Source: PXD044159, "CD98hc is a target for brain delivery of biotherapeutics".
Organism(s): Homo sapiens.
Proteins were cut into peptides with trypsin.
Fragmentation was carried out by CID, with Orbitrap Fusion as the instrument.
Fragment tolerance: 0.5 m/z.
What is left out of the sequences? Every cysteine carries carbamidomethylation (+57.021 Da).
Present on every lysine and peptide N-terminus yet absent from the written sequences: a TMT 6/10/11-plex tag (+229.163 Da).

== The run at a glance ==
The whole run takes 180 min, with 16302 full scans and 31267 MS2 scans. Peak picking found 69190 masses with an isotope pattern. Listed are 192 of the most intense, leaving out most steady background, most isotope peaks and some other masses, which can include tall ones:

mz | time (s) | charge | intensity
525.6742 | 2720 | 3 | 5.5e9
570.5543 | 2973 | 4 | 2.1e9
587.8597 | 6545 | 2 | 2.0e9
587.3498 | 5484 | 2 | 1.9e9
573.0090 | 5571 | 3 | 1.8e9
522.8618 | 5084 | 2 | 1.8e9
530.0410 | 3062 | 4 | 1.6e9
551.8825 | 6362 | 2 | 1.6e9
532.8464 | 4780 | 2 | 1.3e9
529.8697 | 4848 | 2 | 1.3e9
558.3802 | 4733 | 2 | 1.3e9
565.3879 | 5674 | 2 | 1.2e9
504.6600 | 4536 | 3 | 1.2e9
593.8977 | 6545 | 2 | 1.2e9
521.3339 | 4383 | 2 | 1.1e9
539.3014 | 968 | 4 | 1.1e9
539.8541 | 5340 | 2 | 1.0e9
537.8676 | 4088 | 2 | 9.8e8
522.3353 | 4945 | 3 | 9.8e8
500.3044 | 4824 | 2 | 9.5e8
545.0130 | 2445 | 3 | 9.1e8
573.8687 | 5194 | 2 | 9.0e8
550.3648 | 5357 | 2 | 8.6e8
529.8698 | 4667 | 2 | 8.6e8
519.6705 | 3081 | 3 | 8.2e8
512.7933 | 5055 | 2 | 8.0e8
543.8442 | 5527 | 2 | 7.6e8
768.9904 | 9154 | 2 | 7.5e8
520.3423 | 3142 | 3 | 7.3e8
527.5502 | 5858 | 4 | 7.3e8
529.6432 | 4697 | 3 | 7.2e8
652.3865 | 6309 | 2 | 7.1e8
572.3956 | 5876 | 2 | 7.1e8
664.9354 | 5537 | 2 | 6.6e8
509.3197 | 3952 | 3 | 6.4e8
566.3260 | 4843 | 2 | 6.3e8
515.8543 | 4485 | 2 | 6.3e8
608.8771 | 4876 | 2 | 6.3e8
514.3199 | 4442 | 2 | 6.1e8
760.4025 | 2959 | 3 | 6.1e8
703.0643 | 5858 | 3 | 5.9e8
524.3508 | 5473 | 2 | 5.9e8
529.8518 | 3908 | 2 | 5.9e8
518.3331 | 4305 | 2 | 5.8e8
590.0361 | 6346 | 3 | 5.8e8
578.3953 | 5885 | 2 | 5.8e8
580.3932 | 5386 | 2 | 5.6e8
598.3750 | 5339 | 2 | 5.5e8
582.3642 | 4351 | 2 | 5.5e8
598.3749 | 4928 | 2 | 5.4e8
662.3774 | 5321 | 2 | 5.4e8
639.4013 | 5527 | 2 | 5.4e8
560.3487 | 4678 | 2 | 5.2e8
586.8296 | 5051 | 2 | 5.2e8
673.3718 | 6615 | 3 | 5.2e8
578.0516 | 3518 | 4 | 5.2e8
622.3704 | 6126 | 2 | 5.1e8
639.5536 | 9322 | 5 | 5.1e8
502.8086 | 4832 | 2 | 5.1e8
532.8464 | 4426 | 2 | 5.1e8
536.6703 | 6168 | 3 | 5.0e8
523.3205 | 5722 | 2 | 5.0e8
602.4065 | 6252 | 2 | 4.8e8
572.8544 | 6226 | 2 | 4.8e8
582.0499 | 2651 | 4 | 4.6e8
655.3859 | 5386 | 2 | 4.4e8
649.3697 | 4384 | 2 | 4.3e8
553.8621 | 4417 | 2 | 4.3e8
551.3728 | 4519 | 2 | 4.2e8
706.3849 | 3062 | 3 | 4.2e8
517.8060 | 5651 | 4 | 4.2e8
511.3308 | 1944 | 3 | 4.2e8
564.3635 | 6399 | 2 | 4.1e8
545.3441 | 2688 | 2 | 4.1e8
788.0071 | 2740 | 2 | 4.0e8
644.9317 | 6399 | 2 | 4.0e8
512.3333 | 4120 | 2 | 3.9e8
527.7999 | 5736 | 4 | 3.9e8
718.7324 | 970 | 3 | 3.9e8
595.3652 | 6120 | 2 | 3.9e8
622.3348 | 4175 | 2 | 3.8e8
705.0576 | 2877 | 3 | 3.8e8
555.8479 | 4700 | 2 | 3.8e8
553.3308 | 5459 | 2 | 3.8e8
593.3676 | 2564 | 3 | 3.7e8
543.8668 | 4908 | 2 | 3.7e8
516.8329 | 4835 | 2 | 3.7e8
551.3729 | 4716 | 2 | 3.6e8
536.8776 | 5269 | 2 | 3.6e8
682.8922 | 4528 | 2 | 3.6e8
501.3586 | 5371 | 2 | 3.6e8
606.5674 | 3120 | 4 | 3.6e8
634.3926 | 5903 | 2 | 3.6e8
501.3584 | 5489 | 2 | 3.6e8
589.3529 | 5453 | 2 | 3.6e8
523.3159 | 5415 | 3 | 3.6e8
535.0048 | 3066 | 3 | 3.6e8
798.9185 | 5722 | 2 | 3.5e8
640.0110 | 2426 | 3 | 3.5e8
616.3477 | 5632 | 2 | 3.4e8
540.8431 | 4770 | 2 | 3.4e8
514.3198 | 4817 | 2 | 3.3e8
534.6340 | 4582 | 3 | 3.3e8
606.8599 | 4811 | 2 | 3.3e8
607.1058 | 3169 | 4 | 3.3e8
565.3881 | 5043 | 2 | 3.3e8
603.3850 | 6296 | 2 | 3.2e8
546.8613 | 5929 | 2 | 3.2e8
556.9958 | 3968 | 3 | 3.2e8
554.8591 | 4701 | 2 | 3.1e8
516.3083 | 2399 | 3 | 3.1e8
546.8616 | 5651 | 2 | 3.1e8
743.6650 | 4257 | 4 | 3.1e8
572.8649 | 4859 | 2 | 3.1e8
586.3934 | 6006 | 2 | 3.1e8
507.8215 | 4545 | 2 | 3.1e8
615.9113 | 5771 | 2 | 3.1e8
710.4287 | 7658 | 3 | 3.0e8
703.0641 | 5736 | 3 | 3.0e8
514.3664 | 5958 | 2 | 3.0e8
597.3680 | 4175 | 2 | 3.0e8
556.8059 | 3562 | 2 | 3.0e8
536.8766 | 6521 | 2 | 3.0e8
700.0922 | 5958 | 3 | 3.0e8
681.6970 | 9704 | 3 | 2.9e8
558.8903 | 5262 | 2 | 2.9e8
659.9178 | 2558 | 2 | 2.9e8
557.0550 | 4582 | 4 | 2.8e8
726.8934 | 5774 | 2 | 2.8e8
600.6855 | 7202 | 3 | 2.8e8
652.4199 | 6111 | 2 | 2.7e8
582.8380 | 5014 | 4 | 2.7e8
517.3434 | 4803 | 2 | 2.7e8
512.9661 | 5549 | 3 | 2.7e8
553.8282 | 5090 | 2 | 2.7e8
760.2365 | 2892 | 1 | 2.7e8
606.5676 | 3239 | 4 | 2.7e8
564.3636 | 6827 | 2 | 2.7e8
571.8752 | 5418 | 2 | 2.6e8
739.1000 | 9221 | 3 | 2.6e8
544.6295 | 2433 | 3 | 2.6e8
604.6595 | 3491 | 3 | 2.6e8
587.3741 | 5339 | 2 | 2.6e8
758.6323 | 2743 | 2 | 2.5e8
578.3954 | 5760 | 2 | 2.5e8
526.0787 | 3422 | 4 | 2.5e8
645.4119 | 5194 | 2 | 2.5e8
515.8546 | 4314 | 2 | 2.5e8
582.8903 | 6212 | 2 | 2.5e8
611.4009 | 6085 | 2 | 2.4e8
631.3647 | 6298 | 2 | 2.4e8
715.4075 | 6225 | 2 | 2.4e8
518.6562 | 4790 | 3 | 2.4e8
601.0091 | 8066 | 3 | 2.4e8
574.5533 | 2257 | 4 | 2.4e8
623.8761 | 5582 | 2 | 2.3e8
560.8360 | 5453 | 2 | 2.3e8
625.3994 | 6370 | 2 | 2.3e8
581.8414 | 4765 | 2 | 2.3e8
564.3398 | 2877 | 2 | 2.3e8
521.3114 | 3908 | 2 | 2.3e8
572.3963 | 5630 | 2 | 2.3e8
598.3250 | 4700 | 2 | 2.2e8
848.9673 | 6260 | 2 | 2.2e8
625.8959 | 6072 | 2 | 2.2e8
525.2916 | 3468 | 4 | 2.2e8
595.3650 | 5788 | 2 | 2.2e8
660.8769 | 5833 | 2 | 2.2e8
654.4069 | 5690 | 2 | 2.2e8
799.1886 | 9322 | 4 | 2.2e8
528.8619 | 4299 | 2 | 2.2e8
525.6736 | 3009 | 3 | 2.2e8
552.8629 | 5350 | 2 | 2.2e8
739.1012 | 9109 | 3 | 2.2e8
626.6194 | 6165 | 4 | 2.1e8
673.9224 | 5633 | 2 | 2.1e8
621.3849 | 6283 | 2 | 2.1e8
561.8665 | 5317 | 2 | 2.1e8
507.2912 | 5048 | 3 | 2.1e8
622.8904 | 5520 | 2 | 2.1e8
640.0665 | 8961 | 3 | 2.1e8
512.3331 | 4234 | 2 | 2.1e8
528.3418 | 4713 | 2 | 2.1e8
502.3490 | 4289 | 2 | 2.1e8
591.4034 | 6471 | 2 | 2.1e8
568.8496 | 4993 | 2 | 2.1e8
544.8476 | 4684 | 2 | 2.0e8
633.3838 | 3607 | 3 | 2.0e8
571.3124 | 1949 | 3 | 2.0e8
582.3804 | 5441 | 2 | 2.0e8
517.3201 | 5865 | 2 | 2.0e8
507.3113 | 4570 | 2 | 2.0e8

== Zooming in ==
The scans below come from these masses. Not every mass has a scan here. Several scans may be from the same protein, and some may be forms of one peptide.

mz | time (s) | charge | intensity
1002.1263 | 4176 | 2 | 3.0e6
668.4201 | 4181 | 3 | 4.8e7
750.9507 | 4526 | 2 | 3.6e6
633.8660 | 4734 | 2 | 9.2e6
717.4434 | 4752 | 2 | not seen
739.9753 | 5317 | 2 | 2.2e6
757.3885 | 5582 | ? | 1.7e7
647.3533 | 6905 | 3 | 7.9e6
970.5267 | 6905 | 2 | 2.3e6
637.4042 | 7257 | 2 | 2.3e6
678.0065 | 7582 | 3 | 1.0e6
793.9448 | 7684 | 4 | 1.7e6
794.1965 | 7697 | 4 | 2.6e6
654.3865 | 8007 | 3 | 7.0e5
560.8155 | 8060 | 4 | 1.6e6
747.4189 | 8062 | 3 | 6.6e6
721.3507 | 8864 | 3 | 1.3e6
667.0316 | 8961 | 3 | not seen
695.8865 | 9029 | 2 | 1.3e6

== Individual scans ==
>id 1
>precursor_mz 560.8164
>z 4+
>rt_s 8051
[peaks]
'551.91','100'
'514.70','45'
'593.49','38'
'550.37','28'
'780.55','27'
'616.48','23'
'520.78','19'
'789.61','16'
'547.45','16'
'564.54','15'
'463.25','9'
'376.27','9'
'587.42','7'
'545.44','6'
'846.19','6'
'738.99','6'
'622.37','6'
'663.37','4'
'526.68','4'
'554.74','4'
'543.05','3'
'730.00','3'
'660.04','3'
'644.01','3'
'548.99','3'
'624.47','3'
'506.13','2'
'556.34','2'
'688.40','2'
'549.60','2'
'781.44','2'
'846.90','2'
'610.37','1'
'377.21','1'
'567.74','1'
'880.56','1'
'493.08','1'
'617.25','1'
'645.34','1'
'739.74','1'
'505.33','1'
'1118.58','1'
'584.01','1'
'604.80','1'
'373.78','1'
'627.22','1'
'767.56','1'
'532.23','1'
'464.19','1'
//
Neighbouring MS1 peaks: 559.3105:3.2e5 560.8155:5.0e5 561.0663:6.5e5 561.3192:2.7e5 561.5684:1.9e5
Marked peaks: y1 = 376.27; y2 = 463.25; y2 isotope = 464.19; y3 = 550.37; p-H2O^4+ = 556.34; b8^2+ = 624.47; b9^2+ = 660.04; y4 = 663.37; b10^2+ = 688.40; b11-H2O^2+ = 730.00; b11^2+ = 738.99; b12-H2O^2+ = 780.55; b12^2+ = 789.61
Best candidate: FRQDLMNIAGTTLSSK
Estimated confidence: confident, 99%
From: T-complex protein 1 subunit beta (CCT2, P78371)

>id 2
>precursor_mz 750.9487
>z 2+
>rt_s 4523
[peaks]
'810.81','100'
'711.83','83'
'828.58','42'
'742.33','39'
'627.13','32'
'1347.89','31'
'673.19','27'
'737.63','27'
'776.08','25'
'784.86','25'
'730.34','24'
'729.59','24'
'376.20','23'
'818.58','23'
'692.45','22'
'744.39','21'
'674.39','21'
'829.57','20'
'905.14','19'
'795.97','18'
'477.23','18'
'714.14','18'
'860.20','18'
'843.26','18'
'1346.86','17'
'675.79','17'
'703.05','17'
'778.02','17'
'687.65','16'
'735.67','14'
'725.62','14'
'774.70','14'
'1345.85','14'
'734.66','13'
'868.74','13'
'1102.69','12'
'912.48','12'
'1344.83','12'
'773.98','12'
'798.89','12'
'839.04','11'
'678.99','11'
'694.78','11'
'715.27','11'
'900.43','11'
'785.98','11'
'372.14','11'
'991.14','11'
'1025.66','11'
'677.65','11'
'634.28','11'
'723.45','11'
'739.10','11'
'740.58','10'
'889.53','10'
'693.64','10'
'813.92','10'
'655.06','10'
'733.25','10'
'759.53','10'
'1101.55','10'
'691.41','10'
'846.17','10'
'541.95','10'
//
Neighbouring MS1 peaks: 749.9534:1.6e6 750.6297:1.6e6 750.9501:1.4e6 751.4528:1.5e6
Marked peaks: a2 = 372.14; y1 = 376.20; y2 = 477.23; b4 = 673.19; y4 = 691.41; p-H2O^2+ = 742.33; y5 = 828.58; y5 isotope = 829.57; y7 = 1101.55
Best candidate: GICIHTLTK
Estimated confidence: probable, 95%
From: F-box-like/WD repeat-containing protein TBL1XR1 (TBL1XR1, Q9BZK7)

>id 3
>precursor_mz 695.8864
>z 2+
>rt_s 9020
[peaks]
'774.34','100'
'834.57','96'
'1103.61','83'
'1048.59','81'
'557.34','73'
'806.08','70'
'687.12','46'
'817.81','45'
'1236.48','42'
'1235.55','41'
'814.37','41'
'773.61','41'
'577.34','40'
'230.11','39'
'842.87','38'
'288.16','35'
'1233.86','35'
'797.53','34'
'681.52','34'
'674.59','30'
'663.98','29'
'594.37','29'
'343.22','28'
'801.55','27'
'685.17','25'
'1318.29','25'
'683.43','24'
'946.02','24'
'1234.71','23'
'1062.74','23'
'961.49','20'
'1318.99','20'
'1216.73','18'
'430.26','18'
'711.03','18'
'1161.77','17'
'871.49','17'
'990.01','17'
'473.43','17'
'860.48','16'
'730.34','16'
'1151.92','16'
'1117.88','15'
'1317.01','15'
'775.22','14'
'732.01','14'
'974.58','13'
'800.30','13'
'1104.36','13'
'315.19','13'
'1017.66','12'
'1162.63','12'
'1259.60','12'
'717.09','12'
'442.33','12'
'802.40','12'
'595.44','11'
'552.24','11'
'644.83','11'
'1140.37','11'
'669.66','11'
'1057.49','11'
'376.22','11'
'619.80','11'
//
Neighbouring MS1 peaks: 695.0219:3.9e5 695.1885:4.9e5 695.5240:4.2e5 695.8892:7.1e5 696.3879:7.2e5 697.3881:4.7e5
Marked peaks: y2 = 288.16; a1 = 315.19; b1 = 343.22; b2 = 430.26; b3 = 577.34; p-H2O^2+ = 687.12; y6 = 814.37; b5 = 860.48; y7 = 961.49; b6 = 974.58; y8 = 1048.59; b7 = 1103.61; b8 = 1216.73
Best candidate: ISFPWNEIR
Estimated confidence: confident, 98%
From: Merlin (NF2, P35240)

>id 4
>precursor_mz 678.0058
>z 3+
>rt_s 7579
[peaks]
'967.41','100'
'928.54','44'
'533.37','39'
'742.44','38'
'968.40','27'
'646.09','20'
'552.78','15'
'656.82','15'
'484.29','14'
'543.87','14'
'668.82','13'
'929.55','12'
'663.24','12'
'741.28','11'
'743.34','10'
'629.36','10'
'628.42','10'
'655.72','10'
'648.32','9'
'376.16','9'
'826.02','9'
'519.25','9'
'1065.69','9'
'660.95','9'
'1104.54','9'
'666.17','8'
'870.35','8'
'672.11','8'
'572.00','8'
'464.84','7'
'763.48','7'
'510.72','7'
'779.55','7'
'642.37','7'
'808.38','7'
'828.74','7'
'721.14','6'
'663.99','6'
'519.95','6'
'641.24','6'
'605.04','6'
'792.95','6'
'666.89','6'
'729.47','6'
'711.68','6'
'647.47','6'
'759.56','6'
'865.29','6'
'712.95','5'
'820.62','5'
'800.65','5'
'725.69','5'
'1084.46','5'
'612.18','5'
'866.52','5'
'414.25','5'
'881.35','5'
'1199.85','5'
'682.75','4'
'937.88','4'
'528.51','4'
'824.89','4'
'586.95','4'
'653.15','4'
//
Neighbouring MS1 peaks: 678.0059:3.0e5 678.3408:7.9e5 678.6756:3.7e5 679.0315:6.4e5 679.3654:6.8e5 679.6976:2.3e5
Marked peaks: b2 = 414.25; y7^2+ = 484.29; b7^2+ = 533.37; y8-H2O^2+ = 543.87; y8^2+ = 552.78; b4 = 629.36; y9^2+ or b9^2+ = 646.09; y5 = 741.28; b5 = 742.44; b5 isotope = 743.34; y6 = 870.35; b6 = 928.54; y7 = 967.41; y7 isotope = 968.40; b7 = 1065.69; y8 = 1104.54
Best candidate: ALNTLWHPECFVCR
Estimated confidence: confident, 99%
From: Paxillin (PXN, P49023)

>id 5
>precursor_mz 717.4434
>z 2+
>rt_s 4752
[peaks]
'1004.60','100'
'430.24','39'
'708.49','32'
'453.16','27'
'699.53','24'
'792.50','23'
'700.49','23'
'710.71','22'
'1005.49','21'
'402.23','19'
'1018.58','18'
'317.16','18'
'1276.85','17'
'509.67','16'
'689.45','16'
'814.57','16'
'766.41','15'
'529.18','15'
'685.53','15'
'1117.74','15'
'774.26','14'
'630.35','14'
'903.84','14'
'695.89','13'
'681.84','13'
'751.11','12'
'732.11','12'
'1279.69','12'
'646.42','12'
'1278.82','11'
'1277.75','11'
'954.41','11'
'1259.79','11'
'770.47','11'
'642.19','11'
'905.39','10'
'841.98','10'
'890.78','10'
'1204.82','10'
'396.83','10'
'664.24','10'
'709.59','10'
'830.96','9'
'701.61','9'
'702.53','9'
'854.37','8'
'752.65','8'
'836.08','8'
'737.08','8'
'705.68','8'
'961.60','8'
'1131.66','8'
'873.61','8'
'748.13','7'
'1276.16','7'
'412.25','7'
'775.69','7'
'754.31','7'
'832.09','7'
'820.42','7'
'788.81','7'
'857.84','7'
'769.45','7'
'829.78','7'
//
Marked peaks: b1 = 317.16; b5^2+ = 396.83; a2 = 402.23; b2-H2O = 412.25; b2 = 430.24; y4 = 529.18; b4-H2O = 646.42; b4 = 664.24; p-H2O^2+ = 708.49; y6 = 770.47; b5 = 792.50; b6 = 905.39; y8 = 1004.60; y8 isotope = 1005.49; b7 = 1018.58; y9 = 1117.74; b8 = 1131.66; b9 = 1259.79
Best candidate: SLPHQLLLQR
Estimated confidence: confident, 99%
From: SH3 and multiple ankyrin repeat domains protein 3 (SHANK3, Q9BYB0)

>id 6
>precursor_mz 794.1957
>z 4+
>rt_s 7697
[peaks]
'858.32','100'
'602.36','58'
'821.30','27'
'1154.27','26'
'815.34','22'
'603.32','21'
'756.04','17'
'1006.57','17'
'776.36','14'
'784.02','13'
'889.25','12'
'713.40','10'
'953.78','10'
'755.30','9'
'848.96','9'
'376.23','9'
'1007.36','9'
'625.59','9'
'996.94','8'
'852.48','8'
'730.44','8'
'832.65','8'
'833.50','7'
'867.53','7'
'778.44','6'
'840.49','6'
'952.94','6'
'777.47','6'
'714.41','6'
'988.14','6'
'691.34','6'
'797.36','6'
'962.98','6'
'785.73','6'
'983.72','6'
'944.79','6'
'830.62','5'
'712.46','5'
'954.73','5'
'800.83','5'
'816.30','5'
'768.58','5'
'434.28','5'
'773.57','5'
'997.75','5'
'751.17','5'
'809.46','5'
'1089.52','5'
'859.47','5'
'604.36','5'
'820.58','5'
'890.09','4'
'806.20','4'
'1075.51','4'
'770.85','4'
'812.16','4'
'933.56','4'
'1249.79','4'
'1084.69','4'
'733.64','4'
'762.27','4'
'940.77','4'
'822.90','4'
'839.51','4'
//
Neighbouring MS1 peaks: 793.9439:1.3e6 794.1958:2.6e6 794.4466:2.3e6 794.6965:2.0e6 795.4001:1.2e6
Marked peaks: y1 = 376.23; y5^2+ = 434.28; y3 = 602.36; y3 isotope = 603.32; b10^2+ = 625.59; y4-H2O = 712.46; b4 or y4-NH3 = 713.40; y4 = 730.44; b12^2+ = 755.30; b20^3+ or y20-NH3^3+ = 815.34; y12^2+ = 832.65; b14^2+ = 839.51; y5 = 867.53; b15^2+ = 889.25; b17^2+ = 996.94; b10 = 1249.79
Best candidate: LTLRPPSLAAPYAPVQSWQHQPEK as its M+1 isotope
Estimated confidence: likely, 65%
Competing matches: LTLRPPSLAAPYAPVQSWQ(+0.98)HQPEK [unlikely, 15%]; LTLRPPSLAAPYAPVQ(+0.98)SWQHQPEK [unlikely, 5%]
From: Ankyrin repeat and SAM domain-containing protein 1A (ANKS1A, Q92625)

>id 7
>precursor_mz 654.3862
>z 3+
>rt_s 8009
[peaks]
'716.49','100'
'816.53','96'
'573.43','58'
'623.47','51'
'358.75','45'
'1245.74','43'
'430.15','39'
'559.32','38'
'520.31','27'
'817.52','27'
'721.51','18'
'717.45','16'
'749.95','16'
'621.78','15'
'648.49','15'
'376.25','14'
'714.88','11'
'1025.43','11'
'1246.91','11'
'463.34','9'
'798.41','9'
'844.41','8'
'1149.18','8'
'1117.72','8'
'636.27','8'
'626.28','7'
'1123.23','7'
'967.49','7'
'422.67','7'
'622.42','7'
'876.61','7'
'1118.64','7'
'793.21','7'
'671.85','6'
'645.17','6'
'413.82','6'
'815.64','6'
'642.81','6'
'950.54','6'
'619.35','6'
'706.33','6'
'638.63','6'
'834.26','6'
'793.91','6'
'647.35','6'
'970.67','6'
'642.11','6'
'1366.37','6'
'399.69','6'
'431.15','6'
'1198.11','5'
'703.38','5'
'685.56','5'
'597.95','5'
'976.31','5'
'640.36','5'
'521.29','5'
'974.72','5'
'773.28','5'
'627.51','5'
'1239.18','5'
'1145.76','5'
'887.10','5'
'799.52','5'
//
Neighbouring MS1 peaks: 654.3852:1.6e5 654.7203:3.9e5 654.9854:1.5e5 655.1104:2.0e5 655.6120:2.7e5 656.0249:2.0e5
Marked peaks: y5^2+ = 358.75; y1 = 376.25; b2 = 430.15; b2 isotope = 431.15; y2 = 463.34; y3 = 520.31; y3 isotope = 521.29; b9^2+ = 559.32; y9^2+ = 573.43; y4 = 619.35; b10^2+ = 623.47; p-H2O^3+ = 648.49; b5 = 703.38; y5 = 716.49; y5 isotope = 717.45; b12^2+ = 721.51; b13^2+ = 749.95; b6 = 816.53; b6 isotope = 817.52; y6 = 844.41; b8 = 970.67; b9 = 1117.72; b9 isotope = 1118.64; y9 = 1145.76; b10 = 1245.74; b10 isotope = 1246.91
Best candidate: VTVSSLPGFQPVGSK
Estimated confidence: confident, 99%
From: Purkinje cell protein 2 homolog (PCP2, Q8IVA1)

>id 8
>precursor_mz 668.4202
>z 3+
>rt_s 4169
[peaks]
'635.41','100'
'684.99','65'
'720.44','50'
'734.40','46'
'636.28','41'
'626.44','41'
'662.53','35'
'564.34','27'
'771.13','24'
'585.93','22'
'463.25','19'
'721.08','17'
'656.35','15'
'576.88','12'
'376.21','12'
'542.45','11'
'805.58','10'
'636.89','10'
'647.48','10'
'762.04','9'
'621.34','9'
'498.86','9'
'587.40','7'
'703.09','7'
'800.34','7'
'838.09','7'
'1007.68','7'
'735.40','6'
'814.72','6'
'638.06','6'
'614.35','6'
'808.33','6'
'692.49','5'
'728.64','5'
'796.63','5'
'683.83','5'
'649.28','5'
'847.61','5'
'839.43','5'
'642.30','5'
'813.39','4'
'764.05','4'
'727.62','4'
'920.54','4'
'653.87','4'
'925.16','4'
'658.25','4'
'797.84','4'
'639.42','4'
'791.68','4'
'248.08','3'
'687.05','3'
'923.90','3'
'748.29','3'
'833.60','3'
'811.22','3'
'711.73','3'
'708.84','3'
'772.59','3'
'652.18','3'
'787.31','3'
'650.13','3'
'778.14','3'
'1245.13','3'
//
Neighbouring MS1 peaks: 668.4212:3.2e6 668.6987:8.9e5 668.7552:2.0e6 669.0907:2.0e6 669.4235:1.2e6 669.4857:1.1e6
Marked peaks: y1 = 376.21; y2 = 463.25; b5^2+ = 498.86; b6^2+ = 542.45; y3 = 564.34; b7-H2O^2+ = 576.88; b7^2+ = 585.93; b1 = 587.40; b8-H2O^2+ = 626.44; y4 or b8^2+ = 635.41; a2 = 656.35; p-H2O^3+ = 662.53; b9^2+ = 684.99; y12^2+ = 708.84; b10^2+ = 720.44; y5 = 734.40; y5 isotope = 735.40; b11-H2O^2+ = 762.04; b11^2+ = 771.13; b12-H2O^2+ = 805.58; y6 = 833.60; y7 = 920.54; y8 = 1007.68
Best candidate: KPALQSSVVATSK
Estimated confidence: confident, 99%
From: Pinin (PNN, Q9H307)

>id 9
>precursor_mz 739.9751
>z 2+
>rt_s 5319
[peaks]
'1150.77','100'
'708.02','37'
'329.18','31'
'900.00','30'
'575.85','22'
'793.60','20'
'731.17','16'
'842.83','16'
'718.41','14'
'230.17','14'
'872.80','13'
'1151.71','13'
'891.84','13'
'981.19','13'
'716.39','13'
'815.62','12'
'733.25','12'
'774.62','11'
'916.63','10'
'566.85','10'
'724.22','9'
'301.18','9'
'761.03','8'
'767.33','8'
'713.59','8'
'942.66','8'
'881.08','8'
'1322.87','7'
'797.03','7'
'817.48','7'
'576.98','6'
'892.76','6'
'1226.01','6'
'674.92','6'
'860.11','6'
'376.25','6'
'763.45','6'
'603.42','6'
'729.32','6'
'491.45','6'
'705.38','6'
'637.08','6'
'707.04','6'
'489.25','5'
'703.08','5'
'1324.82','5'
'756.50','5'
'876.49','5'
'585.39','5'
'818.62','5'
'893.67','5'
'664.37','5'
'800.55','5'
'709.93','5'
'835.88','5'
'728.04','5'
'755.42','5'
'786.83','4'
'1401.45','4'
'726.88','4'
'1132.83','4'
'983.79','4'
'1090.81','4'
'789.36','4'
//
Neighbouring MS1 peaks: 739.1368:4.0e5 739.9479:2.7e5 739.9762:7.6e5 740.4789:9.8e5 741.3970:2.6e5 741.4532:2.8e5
Marked peaks: a1 = 301.18; b1 = 329.18; y1 = 376.25; y2 = 489.25; y8-H2O^2+ = 566.85; y8^2+ = 575.85; y3-H2O = 585.39; y3 = 603.42; b4 = 664.37; y4 = 716.39; p-H2O^2+ = 731.17; b5 = 763.45; y5 = 815.62; b6 = 876.49; y6 = 916.63; y8-H2O = 1132.83; y8 = 1150.77; y8 isotope = 1151.71
Best candidate: VPHTVLNLK
Estimated confidence: confident, 99%
From: Agrin (AGRN, O00468)

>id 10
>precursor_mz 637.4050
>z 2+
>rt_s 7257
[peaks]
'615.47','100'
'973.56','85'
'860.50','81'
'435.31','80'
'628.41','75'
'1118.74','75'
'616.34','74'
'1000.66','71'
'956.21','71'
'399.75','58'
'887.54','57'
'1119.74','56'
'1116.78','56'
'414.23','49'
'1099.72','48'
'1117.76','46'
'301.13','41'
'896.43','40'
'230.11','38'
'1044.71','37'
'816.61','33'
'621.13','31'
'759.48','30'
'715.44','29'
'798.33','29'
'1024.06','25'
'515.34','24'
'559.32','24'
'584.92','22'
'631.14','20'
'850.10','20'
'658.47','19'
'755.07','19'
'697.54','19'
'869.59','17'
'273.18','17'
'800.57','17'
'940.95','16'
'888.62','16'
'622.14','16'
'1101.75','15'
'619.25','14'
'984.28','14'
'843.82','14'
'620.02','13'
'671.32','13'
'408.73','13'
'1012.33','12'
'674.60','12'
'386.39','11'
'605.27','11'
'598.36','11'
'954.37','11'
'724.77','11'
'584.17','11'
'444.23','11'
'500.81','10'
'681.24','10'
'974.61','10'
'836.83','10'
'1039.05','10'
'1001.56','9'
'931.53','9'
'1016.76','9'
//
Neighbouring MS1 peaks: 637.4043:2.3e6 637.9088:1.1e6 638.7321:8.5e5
Marked peaks: a1 = 273.18; b1 = 301.13; a2 = 386.39; b2 = 414.23; b3 = 515.34; y5 = 559.32; b4-H2O = 598.36; p-H2O^2+ = 628.41; y6 = 658.47; b5 = 715.44; y7 = 759.48; b6 = 816.61; y8 = 860.50; b7-H2O = 869.59; b7 = 887.54; b7 isotope = 888.62; y9 = 973.56; y9 isotope = 974.61; b8 = 1000.66; b8 isotope = 1001.56; b9 = 1099.72
Best candidate: ALTTVTALVR
Estimated confidence: confident, 99%
From: Sphingomyelin phosphodiesterase (SMPD1, P17405)

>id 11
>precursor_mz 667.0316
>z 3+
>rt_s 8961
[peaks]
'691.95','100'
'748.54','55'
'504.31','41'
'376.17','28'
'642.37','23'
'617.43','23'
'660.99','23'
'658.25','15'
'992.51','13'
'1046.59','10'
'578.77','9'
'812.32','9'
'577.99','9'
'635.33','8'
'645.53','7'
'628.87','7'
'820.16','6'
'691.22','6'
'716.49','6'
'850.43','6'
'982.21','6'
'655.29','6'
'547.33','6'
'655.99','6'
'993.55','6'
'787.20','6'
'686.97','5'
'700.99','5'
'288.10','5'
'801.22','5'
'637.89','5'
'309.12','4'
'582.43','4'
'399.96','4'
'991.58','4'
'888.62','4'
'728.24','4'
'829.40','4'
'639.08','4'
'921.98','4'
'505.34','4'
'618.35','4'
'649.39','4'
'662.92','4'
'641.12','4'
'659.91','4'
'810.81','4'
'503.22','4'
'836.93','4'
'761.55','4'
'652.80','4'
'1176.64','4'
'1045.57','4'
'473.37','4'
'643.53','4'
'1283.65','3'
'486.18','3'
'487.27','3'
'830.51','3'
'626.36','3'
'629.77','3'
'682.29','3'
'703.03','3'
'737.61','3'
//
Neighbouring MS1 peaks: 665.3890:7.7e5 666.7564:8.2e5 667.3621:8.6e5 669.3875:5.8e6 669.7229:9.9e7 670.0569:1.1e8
Marked peaks: y1 = 376.17; y2 = 504.31; y2 isotope = 505.34; b6^2+ = 578.77; y3 = 617.43; y3 isotope = 618.35; b7^2+ = 642.37; p-H2O^3+ = 660.99; b8^2+ = 691.95; y4 = 716.49; b9^2+ = 748.54; b10^2+ = 812.32; b4 = 829.40; b5 = 992.51; b5 isotope = 993.55; b7 = 1283.65
Best candidate: LYCYYYQVLQK
Estimated confidence: confident, 99%
From: Protein O-glucosyltransferase 3 (POGLUT3, Q7Z4H8)

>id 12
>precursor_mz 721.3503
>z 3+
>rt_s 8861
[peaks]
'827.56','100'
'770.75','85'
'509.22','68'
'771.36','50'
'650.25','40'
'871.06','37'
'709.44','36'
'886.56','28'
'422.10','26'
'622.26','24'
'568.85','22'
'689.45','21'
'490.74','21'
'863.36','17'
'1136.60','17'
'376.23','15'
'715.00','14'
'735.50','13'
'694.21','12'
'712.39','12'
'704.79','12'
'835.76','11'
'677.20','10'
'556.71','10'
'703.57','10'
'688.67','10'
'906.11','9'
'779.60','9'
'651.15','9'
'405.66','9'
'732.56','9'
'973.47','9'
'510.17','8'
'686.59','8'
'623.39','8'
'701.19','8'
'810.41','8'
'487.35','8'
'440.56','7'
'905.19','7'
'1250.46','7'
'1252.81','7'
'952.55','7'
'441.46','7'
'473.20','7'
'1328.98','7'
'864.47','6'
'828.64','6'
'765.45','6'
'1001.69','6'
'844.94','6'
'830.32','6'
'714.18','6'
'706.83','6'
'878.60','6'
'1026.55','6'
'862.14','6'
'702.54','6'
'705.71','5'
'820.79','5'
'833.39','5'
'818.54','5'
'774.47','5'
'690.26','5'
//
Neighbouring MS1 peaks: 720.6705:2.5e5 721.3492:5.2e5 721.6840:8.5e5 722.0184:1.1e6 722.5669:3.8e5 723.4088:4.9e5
Marked peaks: y3 = 422.10; y4 = 509.22; y4 isotope = 510.17; b7^2+ = 568.85; y5 = 622.26; y5 isotope = 623.39; b8^2+ = 650.25; y6 = 735.50; b10^2+ = 770.75; b11-H2O^2+ = 818.54; b11^2+ = 827.56; y7 = 863.36; y7 isotope = 864.47; b12^2+ = 871.06; b6 = 973.47; y8 = 1026.55; b7 = 1136.60
Best candidate: PLCMNQYYQILSSCR
Estimated confidence: confident, 99%
From: Carnitine O-acetyltransferase (CRAT, P43155)

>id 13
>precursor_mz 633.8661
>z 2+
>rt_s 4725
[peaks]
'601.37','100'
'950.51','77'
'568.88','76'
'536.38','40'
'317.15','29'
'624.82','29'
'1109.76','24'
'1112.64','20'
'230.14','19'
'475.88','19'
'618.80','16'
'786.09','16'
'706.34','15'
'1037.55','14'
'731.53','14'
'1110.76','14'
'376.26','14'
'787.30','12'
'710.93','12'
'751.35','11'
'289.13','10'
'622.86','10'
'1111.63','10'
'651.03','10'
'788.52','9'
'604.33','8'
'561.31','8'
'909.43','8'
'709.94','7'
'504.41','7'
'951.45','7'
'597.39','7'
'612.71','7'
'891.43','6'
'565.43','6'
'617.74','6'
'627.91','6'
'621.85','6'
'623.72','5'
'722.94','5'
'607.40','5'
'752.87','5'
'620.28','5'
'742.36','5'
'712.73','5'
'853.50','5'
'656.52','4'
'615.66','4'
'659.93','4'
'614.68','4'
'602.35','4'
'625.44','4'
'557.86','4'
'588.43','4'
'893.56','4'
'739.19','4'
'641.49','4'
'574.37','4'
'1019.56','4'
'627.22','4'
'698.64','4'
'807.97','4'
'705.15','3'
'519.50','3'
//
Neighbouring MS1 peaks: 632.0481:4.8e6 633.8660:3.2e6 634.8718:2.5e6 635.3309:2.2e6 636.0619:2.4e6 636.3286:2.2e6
Marked peaks: a1 = 289.13; b1 = 317.15; y1 = 376.26; y6^2+ = 475.88; y2 = 536.38; b3 = 561.31; a4 = 604.33; p-H2O^2+ = 624.82; y4 = 706.34; b5 = 731.53; y5 = 853.50; b6 = 891.43; y6 = 950.51; y6 isotope = 951.45
Best candidate: SPFAVCK
Estimated confidence: probable, 90%
From: Exportin-4 (XPO4, Q9C0E2)

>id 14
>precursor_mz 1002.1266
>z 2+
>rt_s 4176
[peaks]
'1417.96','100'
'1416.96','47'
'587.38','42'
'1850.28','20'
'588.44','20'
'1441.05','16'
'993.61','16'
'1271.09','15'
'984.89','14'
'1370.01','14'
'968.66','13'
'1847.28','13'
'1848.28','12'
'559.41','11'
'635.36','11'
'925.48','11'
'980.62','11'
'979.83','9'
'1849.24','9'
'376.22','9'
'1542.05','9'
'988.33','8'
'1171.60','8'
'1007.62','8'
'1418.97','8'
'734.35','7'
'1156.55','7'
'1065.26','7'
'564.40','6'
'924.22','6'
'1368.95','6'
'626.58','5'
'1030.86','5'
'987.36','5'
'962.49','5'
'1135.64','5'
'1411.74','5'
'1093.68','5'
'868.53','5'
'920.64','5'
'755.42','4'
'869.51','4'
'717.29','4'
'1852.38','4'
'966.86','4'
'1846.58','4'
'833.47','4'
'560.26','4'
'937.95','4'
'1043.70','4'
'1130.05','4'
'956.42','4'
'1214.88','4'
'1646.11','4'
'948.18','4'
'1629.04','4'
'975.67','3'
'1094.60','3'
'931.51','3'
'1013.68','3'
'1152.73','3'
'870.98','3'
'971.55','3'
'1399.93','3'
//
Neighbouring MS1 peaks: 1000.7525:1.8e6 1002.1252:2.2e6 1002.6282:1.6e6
Same neutral mass as scan 8, in a different charge state and at about the same time. Recurring here: that scan's b1, y1, y3, y5, y6, y7 and y8.
Marked peaks: y1 = 376.22; a1 = 559.41; y3 = 564.40; b1 = 587.38; b1 isotope = 588.44; y4 = 635.36; y5 = 734.35; b3 = 755.42; y6 = 833.47; b4 = 868.53; y7 = 920.64; a5 = 968.66; y8 = 1007.62; y9 = 1135.64; b7-H2O = 1152.73; b9 = 1368.95; y12 = 1416.96
Best candidate: KPALQSSVVATSK
Estimated confidence: confident, 99%
From: Pinin (PNN, Q9H307)

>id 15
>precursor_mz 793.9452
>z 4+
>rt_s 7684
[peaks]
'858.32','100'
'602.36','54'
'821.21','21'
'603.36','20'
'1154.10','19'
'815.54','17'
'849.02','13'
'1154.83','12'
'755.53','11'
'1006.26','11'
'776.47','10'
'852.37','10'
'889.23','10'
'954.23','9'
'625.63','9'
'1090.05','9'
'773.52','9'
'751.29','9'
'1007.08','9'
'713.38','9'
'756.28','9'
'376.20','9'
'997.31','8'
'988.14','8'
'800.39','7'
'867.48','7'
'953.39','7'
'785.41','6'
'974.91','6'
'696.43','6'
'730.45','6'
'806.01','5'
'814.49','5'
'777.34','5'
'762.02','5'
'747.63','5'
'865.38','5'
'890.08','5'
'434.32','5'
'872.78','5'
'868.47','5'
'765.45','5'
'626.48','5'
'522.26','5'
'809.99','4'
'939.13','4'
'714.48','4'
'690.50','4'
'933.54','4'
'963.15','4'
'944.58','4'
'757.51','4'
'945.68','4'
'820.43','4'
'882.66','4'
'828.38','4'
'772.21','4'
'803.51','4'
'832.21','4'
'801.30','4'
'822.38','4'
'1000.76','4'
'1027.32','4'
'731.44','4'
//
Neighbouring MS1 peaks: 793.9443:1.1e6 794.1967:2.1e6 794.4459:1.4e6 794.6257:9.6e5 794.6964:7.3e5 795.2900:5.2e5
Marked peaks: y1 = 376.20; y3 = 602.36; y3 isotope = 603.36; b10^2+ = 625.63; b4-NH3 = 696.43; b4 = 713.38; b4 isotope = 714.48; y4 = 730.45; b12^2+ = 755.53; y18^3+ = 756.28; y5 = 867.48; y5 isotope = 868.47; b15^2+ = 889.23; y17^2+ or b18^2+ = 1090.05; b19^2+ = 1154.10
Best candidate: LTLRPPSLAAPYAPVQSWQHQPEK
Estimated confidence: confident, 99%
From: Ankyrin repeat and SAM domain-containing protein 1A (ANKS1A, Q92625)

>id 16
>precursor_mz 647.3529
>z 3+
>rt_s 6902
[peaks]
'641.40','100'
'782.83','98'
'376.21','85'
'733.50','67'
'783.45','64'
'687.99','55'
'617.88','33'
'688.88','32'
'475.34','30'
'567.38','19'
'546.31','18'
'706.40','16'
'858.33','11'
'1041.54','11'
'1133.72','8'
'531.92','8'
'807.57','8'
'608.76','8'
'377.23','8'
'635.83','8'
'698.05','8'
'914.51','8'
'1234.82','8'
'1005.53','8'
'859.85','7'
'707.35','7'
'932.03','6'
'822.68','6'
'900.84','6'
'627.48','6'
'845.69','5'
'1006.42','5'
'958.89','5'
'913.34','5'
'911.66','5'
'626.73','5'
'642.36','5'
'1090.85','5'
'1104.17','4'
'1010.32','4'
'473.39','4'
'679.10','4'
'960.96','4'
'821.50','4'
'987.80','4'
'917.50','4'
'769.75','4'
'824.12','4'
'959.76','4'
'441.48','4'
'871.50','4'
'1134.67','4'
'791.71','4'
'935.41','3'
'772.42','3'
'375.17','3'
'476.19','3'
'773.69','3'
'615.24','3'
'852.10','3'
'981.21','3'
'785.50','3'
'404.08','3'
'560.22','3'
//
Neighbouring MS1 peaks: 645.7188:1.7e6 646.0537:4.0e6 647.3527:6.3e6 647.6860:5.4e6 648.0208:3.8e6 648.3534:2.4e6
Marked peaks: y1 = 376.21; y1 isotope = 377.23; y2 = 475.34; y2 isotope = 476.19; b8^2+ = 531.92; y3 = 546.31; b9^2+ = 567.38; b10-H2O^2+ = 608.76; b10^2+ = 617.88; b4 = 627.48; p-H2O^3+ = 641.40; y4 = 706.40; y4 isotope = 707.35; b12^2+ = 733.50; b13^2+ = 782.83; y5 = 807.57; b6 = 858.33; y7 = 935.41; b7 = 1005.53; b7 isotope = 1006.42; b9 = 1133.72; b9 isotope = 1134.67; b10 = 1234.82
Best candidate: LGVQCAFGATCAVK
Estimated confidence: confident, 99%
From: Agrin (AGRN, O00468)

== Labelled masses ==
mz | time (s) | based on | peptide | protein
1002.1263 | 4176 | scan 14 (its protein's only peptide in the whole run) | KPALQSSVVATSK | PNN (rests on one peptide)
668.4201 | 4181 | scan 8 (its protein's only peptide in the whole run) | KPALQSSVVATSK | PNN (rests on one peptide)
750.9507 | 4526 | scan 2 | GICIHTLTK | TBL1XR1
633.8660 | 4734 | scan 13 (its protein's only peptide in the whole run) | SPFAVCK | XPO4 (rests on one peptide)
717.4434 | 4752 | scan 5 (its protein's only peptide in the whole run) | SLPHQLLLQR | SHANK3 (rests on one peptide)
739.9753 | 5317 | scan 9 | VPHTVLNLK | AGRN
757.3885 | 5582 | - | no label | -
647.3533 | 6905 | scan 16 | LGVQCAFGATCAVK | AGRN
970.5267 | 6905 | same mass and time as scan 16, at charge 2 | LGVQCAFGATCAVK | AGRN
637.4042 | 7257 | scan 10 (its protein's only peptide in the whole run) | ALTTVTALVR | SMPD1 (rests on one peptide)
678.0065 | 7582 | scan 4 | ALNTLWHPECFVCR | PXN
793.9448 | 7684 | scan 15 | LTLRPPSLAAPYAPVQSWQHQPEK | ANKS1A
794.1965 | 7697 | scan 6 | LTLRPPSLAAPYAPVQSWQHQPEK as its M+1 isotope (modification uncertain) | ANKS1A
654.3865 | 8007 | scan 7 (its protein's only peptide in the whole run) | VTVSSLPGFQPVGSK | PCP2 (rests on one peptide)
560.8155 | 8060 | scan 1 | FRQDLMNIAGTTLSSK | CCT2
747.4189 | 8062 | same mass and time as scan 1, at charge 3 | FRQDLMNIAGTTLSSK | CCT2
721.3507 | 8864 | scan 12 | PLCMNQYYQILSSCR | CRAT
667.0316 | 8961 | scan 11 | LYCYYYQVLQK | POGLUT3
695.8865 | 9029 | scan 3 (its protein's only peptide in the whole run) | ISFPWNEIR | NF2 (rests on one peptide)

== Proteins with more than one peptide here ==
- Scans 9 and 16: 2 peptides of Agrin (AGRN, O00468). These scans cover residues 469-482 and 1756-1764 of its 2068 residues.